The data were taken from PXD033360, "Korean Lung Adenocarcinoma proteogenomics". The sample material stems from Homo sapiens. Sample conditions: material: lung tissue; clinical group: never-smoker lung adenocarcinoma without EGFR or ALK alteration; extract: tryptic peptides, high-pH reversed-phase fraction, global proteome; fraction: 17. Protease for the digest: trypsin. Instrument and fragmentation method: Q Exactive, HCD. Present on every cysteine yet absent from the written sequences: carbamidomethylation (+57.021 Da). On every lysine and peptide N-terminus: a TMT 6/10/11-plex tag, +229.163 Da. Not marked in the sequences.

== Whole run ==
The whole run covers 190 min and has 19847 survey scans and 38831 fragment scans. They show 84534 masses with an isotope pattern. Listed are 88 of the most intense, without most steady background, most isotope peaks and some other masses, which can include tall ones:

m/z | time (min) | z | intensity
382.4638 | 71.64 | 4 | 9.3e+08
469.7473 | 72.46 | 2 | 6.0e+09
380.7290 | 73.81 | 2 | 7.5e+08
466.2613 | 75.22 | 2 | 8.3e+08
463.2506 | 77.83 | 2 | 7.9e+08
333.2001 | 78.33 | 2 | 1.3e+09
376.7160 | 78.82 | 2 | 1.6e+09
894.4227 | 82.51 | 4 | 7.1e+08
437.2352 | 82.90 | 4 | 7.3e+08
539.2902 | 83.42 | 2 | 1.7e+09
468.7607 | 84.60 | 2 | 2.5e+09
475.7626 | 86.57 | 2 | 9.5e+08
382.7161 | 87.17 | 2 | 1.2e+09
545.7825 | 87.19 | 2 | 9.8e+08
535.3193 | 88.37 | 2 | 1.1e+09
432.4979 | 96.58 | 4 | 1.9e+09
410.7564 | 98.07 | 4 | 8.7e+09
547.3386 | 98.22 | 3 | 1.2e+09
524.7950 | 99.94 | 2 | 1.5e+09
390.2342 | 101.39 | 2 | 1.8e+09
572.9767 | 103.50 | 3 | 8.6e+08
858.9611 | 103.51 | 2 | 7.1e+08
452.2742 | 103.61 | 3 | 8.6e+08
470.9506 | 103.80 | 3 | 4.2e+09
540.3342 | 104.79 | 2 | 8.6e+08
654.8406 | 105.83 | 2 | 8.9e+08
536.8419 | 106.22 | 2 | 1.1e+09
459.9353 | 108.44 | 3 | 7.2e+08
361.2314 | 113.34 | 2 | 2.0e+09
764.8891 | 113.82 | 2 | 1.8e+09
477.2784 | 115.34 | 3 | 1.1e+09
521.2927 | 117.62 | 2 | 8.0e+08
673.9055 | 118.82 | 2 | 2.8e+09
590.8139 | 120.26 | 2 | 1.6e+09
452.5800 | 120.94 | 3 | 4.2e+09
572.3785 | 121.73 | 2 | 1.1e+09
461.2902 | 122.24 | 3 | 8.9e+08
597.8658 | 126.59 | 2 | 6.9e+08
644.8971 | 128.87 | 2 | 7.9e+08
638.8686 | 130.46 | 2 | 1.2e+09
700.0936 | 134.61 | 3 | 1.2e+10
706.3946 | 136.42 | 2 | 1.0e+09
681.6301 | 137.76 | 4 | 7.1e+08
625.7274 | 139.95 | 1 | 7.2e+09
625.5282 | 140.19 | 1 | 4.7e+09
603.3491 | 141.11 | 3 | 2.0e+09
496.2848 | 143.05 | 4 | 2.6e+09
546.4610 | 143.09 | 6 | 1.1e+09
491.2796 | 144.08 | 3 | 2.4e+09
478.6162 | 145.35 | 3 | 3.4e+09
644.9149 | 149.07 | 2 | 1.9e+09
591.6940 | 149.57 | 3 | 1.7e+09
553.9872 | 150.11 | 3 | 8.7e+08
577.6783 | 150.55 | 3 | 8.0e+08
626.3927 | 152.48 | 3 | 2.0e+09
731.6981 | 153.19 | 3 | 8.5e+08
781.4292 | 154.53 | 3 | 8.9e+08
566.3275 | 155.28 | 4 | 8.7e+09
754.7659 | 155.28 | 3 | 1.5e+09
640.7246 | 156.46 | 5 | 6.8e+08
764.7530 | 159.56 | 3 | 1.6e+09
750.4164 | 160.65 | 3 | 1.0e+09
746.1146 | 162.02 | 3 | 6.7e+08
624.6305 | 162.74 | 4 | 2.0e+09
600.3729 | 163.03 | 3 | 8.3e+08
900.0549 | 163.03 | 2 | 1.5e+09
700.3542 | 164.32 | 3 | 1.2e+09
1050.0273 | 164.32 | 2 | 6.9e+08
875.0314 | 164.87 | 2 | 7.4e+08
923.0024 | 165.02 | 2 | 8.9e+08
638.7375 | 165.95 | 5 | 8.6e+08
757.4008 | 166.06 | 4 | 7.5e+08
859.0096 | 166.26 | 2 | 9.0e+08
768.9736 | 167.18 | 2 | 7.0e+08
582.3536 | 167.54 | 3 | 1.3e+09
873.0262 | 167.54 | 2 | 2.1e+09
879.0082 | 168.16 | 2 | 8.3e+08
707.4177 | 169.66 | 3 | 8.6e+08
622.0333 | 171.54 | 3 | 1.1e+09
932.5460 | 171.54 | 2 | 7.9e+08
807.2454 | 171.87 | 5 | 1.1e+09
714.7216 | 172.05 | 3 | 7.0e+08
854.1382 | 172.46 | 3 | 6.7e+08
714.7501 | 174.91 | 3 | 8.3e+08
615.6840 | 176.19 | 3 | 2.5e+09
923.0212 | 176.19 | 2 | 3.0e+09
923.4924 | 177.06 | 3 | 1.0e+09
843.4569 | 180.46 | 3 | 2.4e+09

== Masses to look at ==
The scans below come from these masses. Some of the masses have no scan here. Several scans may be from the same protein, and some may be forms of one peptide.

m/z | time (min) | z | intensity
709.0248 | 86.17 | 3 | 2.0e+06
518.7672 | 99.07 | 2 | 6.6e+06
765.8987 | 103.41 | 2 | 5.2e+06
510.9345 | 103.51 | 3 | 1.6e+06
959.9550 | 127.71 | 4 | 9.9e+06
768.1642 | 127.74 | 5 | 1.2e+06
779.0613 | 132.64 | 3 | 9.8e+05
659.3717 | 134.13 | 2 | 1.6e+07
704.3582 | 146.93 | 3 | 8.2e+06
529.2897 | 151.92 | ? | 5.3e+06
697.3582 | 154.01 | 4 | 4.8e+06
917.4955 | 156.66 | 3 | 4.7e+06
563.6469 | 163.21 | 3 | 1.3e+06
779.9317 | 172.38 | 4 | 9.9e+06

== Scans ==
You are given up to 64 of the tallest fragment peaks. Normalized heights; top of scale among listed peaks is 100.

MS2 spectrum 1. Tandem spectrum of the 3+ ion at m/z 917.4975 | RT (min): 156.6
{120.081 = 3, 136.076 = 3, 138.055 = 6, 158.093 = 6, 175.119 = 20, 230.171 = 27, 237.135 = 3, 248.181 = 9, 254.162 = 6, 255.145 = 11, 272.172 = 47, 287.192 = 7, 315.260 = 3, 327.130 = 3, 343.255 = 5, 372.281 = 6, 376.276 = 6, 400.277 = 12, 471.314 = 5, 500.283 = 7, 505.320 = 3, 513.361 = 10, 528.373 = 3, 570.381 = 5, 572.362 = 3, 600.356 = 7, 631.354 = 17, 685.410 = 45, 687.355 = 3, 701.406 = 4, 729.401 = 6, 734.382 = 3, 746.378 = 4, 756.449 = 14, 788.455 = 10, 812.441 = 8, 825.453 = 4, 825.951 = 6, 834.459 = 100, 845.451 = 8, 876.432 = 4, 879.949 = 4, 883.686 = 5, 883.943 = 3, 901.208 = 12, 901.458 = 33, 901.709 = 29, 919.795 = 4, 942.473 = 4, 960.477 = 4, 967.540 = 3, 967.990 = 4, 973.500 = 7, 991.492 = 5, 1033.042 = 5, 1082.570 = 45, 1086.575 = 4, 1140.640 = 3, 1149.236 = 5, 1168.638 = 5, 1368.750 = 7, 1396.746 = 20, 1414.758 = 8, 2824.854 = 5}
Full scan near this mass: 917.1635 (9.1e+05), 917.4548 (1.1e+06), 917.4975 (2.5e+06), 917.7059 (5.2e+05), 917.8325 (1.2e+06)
Peptide candidates:
  GLLGDAPNDPRGGTLLSVTGEVEPR picked at isotope +1	99%
Protein: Cleavage stimulation factor subunit 2 (CSTF2, P33240) (or a close relative)
Peak labels: 158.093 -> y1-NH3, 175.119 -> y1, 230.171 -> whole tag, 254.162 -> y2-H2O, 255.145 -> y2-NH3, 272.172 -> y2, 287.192 -> b1, 327.130 -> internal-PND, 372.281 -> a2, 400.277 -> b2, 500.283 -> y4, 513.361 -> b3, 570.381 -> b4, 685.410 -> b5, 746.378 -> y22+++, 756.449 -> b6, 825.453 -> y16-H2O++, 825.951 -> y16-NH3++, 834.459 -> y16++, 967.540 -> b8, 973.500 -> y9, 1033.042 -> y20++, 1082.570 -> b9, 1086.575 -> y10, 1396.746 -> y14-H2O, 1414.758 -> y14

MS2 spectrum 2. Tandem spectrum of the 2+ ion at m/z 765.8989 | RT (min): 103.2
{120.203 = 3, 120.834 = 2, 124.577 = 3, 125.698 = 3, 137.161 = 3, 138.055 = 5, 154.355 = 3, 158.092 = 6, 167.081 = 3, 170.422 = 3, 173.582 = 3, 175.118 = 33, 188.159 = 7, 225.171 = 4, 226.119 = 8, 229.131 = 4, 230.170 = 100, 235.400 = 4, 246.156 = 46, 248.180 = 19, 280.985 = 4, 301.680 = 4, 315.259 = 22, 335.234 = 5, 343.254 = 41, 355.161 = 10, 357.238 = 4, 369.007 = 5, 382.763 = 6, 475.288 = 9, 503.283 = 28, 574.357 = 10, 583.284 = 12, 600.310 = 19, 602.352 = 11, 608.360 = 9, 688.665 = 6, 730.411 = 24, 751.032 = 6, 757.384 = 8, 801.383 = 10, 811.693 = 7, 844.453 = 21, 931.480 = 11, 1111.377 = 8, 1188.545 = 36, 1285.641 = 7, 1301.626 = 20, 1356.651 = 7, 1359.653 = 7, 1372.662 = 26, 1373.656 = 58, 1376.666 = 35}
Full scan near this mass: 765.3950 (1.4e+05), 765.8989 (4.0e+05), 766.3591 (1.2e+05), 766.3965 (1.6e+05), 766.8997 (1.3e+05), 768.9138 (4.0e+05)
Peptide candidates:
  LCVQNSPQEAR	99%
Protein: Cleavage stimulation factor subunit 2 (CSTF2, P33240)
Peak labels: 158.092 -> y1-NH3, 175.118 -> y1, 226.119 -> internal-PQ, 229.131 -> y2-NH3, 230.170 -> whole tag, 246.156 -> y2, 315.259 -> a1, 343.254 -> b1, 355.161 -> internal-PQE, 475.288 -> a2, 503.283 -> b2, 574.357 -> a3, 583.284 -> y5-NH3, 600.310 -> y5, 602.352 -> b3, 730.411 -> b4, 757.384 -> precursor-NH3++, 801.383 -> y7, 844.453 -> b5, 931.480 -> b6, 1188.545 -> y10, 1285.641 -> b9

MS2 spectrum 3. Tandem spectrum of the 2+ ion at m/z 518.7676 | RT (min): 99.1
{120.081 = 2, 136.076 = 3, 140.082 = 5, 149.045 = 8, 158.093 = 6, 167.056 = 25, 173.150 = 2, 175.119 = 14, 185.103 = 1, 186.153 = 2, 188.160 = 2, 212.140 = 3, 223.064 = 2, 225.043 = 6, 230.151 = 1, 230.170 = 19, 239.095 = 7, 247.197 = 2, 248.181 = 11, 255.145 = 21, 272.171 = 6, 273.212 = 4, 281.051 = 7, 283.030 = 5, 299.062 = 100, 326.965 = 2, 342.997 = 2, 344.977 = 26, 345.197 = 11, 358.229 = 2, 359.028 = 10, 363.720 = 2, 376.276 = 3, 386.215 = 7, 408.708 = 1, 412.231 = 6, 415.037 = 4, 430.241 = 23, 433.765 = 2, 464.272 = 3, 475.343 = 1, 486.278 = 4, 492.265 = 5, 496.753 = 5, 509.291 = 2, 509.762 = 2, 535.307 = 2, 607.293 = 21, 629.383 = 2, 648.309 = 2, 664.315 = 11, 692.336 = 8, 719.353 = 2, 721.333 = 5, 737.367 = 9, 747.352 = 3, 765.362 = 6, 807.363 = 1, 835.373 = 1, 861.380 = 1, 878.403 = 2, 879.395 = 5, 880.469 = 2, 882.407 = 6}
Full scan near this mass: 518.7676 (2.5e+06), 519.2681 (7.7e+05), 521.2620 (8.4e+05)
Peptide candidates:
  DFDGTPR	99%
Protein: Proteasome subunit alpha type-7 (PSMA7, O14818)
Peak labels: 120.081 -> F immonium, 158.093 -> y1-NH3, 175.119 -> y1, 230.170 -> whole tag, 255.145 -> y2-NH3, 272.171 -> y2, 345.197 -> b1, 412.231 -> y4-H2O, 430.241 -> y4, 464.272 -> a2, 492.265 -> b2, 509.762 -> precursor-H2O++, 607.293 -> b3, 664.315 -> b4, 692.336 -> y6, 737.367 -> a5, 747.352 -> b5-H2O, 765.362 -> b5

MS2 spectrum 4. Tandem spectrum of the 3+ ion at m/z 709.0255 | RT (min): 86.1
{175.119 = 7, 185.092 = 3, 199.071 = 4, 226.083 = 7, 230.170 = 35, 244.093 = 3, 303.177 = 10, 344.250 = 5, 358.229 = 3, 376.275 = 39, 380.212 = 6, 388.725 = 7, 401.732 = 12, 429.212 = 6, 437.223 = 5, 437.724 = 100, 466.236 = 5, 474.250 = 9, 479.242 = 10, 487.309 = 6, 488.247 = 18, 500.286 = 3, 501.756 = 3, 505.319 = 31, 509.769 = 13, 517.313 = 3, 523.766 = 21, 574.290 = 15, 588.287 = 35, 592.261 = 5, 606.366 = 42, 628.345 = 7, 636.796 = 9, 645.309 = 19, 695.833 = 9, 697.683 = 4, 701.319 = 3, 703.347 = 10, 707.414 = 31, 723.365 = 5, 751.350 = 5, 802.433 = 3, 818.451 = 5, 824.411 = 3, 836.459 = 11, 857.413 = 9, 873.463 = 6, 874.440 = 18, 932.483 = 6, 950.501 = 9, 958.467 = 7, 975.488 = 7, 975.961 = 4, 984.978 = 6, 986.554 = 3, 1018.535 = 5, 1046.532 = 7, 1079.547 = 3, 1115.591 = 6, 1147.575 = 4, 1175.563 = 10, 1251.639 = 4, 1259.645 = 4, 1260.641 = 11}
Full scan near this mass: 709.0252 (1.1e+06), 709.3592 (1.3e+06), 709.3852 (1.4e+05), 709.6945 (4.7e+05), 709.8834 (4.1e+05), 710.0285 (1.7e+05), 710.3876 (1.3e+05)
Peptide candidates:
  RMQNDTAENETTEK	99%
Protein: Caldesmon (CALD1, Q05682)
Peak labels: 226.083 -> internal-EN-H2O, 230.170 -> whole tag, 244.093 -> internal-EN, 376.275 -> y1, 380.212 -> b4++, 429.212 -> b5-NH3++, 437.724 -> b5++, 479.242 -> b6-H2O++, 487.309 -> y2-H2O, 488.247 -> b6++, 500.286 -> b2-NH3, 505.319 -> y2, 517.313 -> b2, 523.766 -> b7++, 588.287 -> b8++, 606.366 -> y3, 628.345 -> b3-NH3, 636.796 -> b9-NH3++, 645.309 -> b9++, 701.319 -> b10-NH3++, 703.347 -> precursor-NH3+++, 707.414 -> y4, 751.350 -> b11-H2O++, 818.451 -> y5-H2O, 836.459 -> y5, 857.413 -> b5-NH3, 874.440 -> b5, 932.483 -> y6-H2O, 950.501 -> y6, 958.467 -> b6-NH3, 975.488 -> b6, 1018.535 -> a7, 1046.532 -> b7, 1079.547 -> y7, 1147.575 -> a8, 1175.563 -> b8

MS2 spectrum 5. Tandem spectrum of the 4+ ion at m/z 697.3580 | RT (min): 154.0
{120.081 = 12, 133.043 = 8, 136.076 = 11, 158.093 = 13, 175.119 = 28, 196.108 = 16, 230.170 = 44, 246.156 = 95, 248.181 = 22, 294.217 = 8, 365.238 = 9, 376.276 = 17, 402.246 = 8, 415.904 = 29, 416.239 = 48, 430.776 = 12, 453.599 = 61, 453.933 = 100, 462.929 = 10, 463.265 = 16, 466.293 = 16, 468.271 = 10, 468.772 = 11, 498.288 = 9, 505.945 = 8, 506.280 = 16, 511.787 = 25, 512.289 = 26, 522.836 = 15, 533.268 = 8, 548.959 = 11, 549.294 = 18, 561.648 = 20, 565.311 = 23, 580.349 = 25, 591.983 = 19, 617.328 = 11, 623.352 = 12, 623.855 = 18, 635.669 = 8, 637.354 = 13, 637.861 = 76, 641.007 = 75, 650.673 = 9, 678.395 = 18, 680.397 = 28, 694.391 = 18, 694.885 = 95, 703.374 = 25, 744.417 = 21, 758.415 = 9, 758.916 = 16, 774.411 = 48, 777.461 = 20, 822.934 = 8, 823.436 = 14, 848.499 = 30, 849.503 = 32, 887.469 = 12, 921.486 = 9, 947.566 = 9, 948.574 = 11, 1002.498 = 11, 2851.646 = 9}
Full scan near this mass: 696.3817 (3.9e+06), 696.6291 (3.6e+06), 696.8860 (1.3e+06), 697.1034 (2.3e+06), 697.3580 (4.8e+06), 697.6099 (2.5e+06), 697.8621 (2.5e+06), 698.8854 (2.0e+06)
Peptide candidates:
  KICALDDNVCM(+15.99)AFAGLTADAR	99%
Protein: Proteasome subunit alpha type-7 (PSMA7, O14818)
Peak labels: 120.081 -> F immonium, 133.043 -> C(cam) immonium, 158.093 -> y1-NH3, 175.119 -> y1, 230.170 -> whole tag, 246.156 -> y2, 294.217 -> b1++, 430.776 -> b3++, 466.293 -> b4++, 522.836 -> b5++, 533.268 -> y5, 580.349 -> b6++, 637.861 -> b7++, 694.885 -> b8++, 703.374 -> y7, 744.417 -> b9++, 774.411 -> y8, 921.486 -> y9

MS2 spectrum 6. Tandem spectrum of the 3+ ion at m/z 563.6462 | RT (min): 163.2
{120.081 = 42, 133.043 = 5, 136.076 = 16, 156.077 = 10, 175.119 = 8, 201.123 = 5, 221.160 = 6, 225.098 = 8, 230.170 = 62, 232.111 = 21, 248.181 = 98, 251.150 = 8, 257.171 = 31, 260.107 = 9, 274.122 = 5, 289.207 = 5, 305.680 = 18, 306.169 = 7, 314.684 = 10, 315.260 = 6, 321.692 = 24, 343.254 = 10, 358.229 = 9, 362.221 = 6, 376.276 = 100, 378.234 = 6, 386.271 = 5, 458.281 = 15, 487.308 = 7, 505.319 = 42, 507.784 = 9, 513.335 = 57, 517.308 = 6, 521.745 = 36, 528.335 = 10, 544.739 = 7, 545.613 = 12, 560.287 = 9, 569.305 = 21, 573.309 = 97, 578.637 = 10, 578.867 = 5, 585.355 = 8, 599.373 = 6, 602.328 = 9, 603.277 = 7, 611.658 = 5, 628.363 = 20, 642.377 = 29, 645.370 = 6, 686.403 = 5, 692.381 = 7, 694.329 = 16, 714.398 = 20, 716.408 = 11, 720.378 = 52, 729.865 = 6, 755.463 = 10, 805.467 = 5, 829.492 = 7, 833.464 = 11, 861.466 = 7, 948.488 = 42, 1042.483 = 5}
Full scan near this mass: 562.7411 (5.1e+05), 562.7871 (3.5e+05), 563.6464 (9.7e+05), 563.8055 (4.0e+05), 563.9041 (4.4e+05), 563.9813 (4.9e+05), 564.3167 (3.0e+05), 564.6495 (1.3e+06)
Peptide candidates:
  LDDFLDLN(+0.98)HK	99%
Protein: Ubiquitin-like domain-containing CTD phosphatase 1 (UBLCP1, Q8WVY7)
Peak labels: 120.081 -> F immonium, 230.170 -> whole tag, 257.171 -> y2++, 306.169 -> y3-NH3++, 314.684 -> y3++, 315.260 -> a1, 343.254 -> b1, 376.276 -> y1, 458.281 -> b2, 513.335 -> y2, 573.309 -> b3, 628.363 -> y3, 692.381 -> a4, 720.378 -> b4, 805.467 -> a5, 833.464 -> b5, 948.488 -> b6

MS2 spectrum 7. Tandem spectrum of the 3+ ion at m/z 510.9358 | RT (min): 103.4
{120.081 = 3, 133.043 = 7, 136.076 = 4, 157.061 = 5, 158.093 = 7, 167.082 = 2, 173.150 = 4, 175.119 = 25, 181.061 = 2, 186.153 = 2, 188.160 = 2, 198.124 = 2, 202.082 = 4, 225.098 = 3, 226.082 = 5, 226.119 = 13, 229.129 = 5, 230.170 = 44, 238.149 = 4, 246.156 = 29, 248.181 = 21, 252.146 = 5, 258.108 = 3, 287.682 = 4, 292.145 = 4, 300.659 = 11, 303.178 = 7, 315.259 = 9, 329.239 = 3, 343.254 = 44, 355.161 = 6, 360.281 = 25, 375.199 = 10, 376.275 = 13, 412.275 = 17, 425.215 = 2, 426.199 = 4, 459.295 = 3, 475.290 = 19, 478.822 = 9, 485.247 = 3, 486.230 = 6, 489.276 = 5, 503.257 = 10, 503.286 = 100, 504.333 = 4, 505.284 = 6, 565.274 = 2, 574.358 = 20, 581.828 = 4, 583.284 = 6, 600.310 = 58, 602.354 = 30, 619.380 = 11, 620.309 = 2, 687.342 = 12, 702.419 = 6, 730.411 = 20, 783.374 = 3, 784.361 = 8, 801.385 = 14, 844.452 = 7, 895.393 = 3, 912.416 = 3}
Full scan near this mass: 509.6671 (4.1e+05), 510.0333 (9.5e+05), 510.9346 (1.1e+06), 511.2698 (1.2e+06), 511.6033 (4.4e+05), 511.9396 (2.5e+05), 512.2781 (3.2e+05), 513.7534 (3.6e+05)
Same neutral mass as scan 2, at another charge and at about the same time. Recurring here: scan 2's b2, b3, b4, b5, y1, y2, y5 and y7.
Peptide candidates:
  LCVQNSPQEAR	99%
Protein: Cleavage stimulation factor subunit 2 (CSTF2, P33240)
Peak labels: 133.043 -> C(cam) immonium, 158.093 -> y1-NH3, 175.119 -> y1, 198.124 -> internal-PQ-CO, 202.082 -> internal-NS, 226.119 -> internal-PQ, 229.129 -> y2-NH3, 230.170 -> whole tag, 246.156 -> y2, 258.108 -> internal-QE, 292.145 -> y5-NH3++, 300.659 -> y5++, 315.259 -> a1, 343.254 -> b1, 355.161 -> internal-PQE, 375.199 -> y3, 426.199 -> internal-PQEA, 475.290 -> a2, 485.247 -> y4-H2O, 486.230 -> y4-NH3, 503.257 -> y4, 503.286 -> b2, 574.358 -> a3, 583.284 -> y5-NH3, 600.310 -> y5, 602.354 -> b3, 687.342 -> y6, 702.419 -> a4, 730.411 -> b4, 783.374 -> y7-H2O, 784.361 -> y7-NH3, 801.385 -> y7, 844.452 -> b5, 912.416 -> y8-NH3

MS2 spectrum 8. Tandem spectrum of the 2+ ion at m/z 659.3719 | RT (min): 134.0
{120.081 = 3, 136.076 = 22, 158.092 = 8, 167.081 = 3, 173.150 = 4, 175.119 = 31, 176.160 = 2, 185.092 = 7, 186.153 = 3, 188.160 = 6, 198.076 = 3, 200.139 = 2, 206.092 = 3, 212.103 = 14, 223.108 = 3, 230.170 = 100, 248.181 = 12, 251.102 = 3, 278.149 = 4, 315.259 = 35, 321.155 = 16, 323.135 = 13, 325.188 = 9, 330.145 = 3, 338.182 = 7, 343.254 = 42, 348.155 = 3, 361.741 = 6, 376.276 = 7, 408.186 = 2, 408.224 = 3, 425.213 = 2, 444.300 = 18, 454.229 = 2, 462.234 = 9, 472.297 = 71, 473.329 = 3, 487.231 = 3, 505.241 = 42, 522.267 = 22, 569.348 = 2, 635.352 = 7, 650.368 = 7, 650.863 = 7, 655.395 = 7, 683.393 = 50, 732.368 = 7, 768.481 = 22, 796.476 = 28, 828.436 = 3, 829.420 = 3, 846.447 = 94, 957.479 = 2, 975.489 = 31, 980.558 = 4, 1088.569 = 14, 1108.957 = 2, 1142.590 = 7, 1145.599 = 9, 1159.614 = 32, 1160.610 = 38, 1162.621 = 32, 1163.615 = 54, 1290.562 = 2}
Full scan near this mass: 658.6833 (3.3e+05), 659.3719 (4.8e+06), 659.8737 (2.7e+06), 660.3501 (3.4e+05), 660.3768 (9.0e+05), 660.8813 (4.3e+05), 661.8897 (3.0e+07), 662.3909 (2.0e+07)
Peptide candidates:
  IEPNLPSYR	99%
Protein: Dipeptidyl peptidase 4 (DPP4, P27487)
Peak labels: 136.076 -> Y immonium, 158.092 -> y1-NH3, 167.081 -> internal-PS-H2O, 175.119 -> y1, 185.092 -> internal-PS, 212.103 -> internal-PN, 223.108 -> internal-SY-CO, 230.170 -> whole tag, 251.102 -> internal-SY, 315.259 -> a1, 321.155 -> y2-NH3, 325.188 -> internal-PNL, 330.145 -> internal-PSY-H2O, 338.182 -> y2, 343.254 -> b1, 348.155 -> internal-PSY, 408.186 -> y3-NH3, 425.213 -> y3, 444.300 -> a2, 454.229 -> internal-EPNL, 472.297 -> b2, 505.241 -> y4-NH3, 522.267 -> y4, 569.348 -> b3, 635.352 -> y5, 650.368 -> precursor-H2O++, 650.863 -> precursor-NH3++, 655.395 -> a4, 683.393 -> b4, 732.368 -> y6-NH3, 768.481 -> a5, 796.476 -> b5, 828.436 -> y7-H2O, 829.420 -> y7-NH3, 846.447 -> y7, 957.479 -> y8-H2O, 975.489 -> y8, 980.558 -> b7

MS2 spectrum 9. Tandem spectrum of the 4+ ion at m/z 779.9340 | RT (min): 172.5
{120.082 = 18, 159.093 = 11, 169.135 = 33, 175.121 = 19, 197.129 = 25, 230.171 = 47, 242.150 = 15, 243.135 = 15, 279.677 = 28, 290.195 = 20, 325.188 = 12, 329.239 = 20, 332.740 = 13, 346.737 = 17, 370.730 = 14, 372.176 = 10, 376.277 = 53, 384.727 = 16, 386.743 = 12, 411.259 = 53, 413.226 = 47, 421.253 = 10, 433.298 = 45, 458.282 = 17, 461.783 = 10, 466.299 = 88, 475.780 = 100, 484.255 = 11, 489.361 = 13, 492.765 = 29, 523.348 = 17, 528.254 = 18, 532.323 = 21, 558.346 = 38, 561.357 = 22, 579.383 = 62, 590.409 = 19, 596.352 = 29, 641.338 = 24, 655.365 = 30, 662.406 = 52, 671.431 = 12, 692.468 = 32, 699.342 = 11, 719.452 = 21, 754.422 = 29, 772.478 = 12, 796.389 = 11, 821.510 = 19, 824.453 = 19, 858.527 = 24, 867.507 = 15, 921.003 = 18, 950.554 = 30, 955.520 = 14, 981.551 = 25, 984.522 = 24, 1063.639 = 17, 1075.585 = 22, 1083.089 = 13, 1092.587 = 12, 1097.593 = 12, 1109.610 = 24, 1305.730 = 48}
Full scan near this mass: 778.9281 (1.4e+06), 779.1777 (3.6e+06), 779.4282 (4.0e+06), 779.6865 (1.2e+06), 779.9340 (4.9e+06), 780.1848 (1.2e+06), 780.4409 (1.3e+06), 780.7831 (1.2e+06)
Peptide candidates:
  VHIIEELQIFSSGQPVQNLLLDTHR picked at isotope +1	99%
Protein: Semaphorin-4B (SEMA4B, Q9NPR2)
Peak labels: 120.082 -> F immonium, 169.135 -> internal-PV-CO, 175.121 -> y1, 197.129 -> internal-PV, 230.171 -> whole tag, 242.150 -> internal-LQ, 243.135 -> internal-IE, 290.195 -> b3++, 325.188 -> internal-QPV, 329.239 -> b1, 346.737 -> b4++, 372.176 -> internal-IEE, 411.259 -> b5++, 413.226 -> y3, 466.299 -> b2, 475.780 -> b6++, 528.254 -> y4, 532.323 -> b7++, 579.383 -> b3, 596.352 -> b8++, 641.338 -> y5, 692.468 -> b4, 754.422 -> y6, 821.510 -> b5, 867.507 -> y7, 950.554 -> b6, 981.551 -> y8, 1063.639 -> b7, 1092.587 -> y9-NH3, 1109.610 -> y9, 1305.730 -> y11

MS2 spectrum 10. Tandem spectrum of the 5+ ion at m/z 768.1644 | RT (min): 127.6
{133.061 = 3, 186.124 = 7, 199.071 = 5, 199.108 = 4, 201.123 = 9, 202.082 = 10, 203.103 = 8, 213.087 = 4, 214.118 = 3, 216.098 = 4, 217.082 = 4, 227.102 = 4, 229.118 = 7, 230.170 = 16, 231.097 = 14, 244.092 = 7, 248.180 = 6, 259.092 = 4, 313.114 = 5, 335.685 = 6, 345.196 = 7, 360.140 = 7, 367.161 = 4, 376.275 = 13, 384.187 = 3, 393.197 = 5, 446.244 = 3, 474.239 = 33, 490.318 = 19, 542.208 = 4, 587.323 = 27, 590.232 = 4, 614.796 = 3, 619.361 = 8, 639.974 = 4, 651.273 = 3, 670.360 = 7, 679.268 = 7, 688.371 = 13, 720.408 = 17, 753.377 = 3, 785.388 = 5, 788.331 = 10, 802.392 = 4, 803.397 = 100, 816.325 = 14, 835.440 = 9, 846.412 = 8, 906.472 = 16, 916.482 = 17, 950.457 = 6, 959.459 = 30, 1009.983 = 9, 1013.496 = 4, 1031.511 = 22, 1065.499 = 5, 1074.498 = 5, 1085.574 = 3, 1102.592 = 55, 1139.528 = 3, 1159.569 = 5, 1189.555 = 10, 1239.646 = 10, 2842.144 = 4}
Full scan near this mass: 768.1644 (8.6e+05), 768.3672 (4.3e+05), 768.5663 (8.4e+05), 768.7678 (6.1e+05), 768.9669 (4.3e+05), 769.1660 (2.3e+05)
Peptide candidates:
  DELTDLDQSNVTEETPEGEEHHPVADTENK	99%
Protein: a variant or close relative of SERPINE1 mRNA-binding protein 1 (SERBP1, Q8NC51)
Peak labels: 186.124 -> internal-NV-CO, 199.071 -> internal-TD-H2O, 199.108 -> internal-TP, 201.123 -> internal-VT, 202.082 -> internal-SN, 203.103 -> internal-TE-CO, 213.087 -> internal-TE-H2O, 214.118 -> internal-NV, 216.098 -> internal-QS, 217.082 -> internal-TD, 227.102 -> internal-PE, 229.118 -> internal-DL, 230.170 -> whole tag, 231.097 -> internal-TE, 244.092 -> internal-DQ, 259.092 -> internal-EE, 345.196 -> b1, 360.140 -> internal-TEE, 376.275 -> y1, 446.244 -> a2, 474.239 -> b2, 490.318 -> y2, 542.208 -> internal-PEGEE, 587.323 -> b3, 619.361 -> y3, 639.974 -> y15+++, 670.360 -> b4-H2O, 679.268 -> internal-PEGEEH, 688.371 -> b4, 720.408 -> y4, 753.377 -> y11++, 785.388 -> b5-H2O, 803.397 -> b5, 835.440 -> y5, 846.412 -> y13++, 906.472 -> y6, 916.482 -> b6, 950.457 -> y15-H2O++, 959.459 -> y15++, 1009.983 -> y16++, 1013.496 -> b7-H2O, 1031.511 -> b7, 1065.499 -> y17-H2O++, 1074.498 -> y17++, 1085.574 -> y8-NH3, 1102.592 -> y8, 1159.569 -> b8, 1189.555 -> y19++, 1239.646 -> y9

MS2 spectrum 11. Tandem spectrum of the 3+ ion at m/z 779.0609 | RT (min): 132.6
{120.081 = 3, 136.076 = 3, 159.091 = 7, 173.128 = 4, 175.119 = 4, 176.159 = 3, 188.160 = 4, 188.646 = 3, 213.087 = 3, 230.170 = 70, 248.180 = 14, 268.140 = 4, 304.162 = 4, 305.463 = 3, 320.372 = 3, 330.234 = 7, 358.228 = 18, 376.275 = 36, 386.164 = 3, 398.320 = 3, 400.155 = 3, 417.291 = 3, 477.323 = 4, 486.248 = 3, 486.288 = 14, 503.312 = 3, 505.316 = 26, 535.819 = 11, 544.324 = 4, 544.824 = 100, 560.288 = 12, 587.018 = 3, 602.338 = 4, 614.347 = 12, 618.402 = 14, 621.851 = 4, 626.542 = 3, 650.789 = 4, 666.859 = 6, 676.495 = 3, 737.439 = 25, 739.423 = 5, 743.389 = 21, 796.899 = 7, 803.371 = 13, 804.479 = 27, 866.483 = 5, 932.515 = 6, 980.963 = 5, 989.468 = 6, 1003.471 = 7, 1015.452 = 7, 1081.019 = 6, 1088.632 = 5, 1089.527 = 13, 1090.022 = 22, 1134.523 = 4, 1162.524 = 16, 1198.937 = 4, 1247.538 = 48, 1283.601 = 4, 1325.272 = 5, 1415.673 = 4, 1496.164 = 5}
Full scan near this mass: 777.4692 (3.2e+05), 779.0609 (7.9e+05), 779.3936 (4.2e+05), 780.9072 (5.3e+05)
Peptide candidates:
  QQQEMEEDQRWLEK	99%
Protein: Focal adhesion kinase 1 (PTK2, Q05397)
Peak labels: 159.091 -> W immonium, 230.170 -> whole tag, 330.234 -> a1, 358.228 -> b1, 376.275 -> y1, 386.164 -> internal-QQE, 486.288 -> b2, 505.316 -> y2, 535.819 -> y6-H2O++, 544.824 -> y6++, 602.338 -> y7++, 614.347 -> b3, 618.402 -> y3, 666.859 -> y8++, 743.389 -> b4, 796.899 -> y10++, 804.479 -> y4, 980.963 -> y13-NH3++, 989.468 -> y13++, 1003.471 -> b6, 1088.632 -> y6, 1247.538 -> b8

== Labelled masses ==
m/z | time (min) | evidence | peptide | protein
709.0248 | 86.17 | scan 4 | RMQNDTAENETTEK | CALD1
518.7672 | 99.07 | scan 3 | DFDGTPR | PSMA7
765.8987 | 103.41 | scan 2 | LCVQNSPQEAR | CSTF2
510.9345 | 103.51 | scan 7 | LCVQNSPQEAR | CSTF2
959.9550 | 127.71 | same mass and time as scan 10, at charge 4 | DELTDLDQSNVTEETPEGEEHHPVADTENK | a variant or close relative of SERBP1
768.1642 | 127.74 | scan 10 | DELTDLDQSNVTEETPEGEEHHPVADTENK | a variant or close relative of SERBP1
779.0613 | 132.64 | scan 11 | QQQEMEEDQRWLEK | PTK2
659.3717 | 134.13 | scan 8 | IEPNLPSYR | DPP4
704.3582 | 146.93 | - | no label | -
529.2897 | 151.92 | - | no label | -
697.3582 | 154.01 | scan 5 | KICALDDNVCM(+15.99)AFAGLTADAR | PSMA7
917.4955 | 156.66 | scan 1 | GLLGDAPNDPRGGTLLSVTGEVEPR picked at isotope +1 | CSTF2 (or a close relative)
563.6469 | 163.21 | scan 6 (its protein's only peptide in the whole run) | LDDFLDLN(+0.98)HK | UBLCP1 (rests on one peptide)
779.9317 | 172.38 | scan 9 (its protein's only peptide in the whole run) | VHIIEELQIFSSGQPVQNLLLDTHR picked at isotope +1 | SEMA4B (rests on one peptide)

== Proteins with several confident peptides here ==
- Scans 1, 2 and 7: 2 peptides of Cleavage stimulation factor subunit 2 (CSTF2, P33240). These scans cover residues 149-159 and 320-344 of its 577 residues. 1 of the peptides could also come from a close relative.
- Scans 3 and 5: 2 peptides of Proteasome subunit alpha type-7 (PSMA7, O14818). These scans cover residues 61-81 and 137-143 of its 248 residues.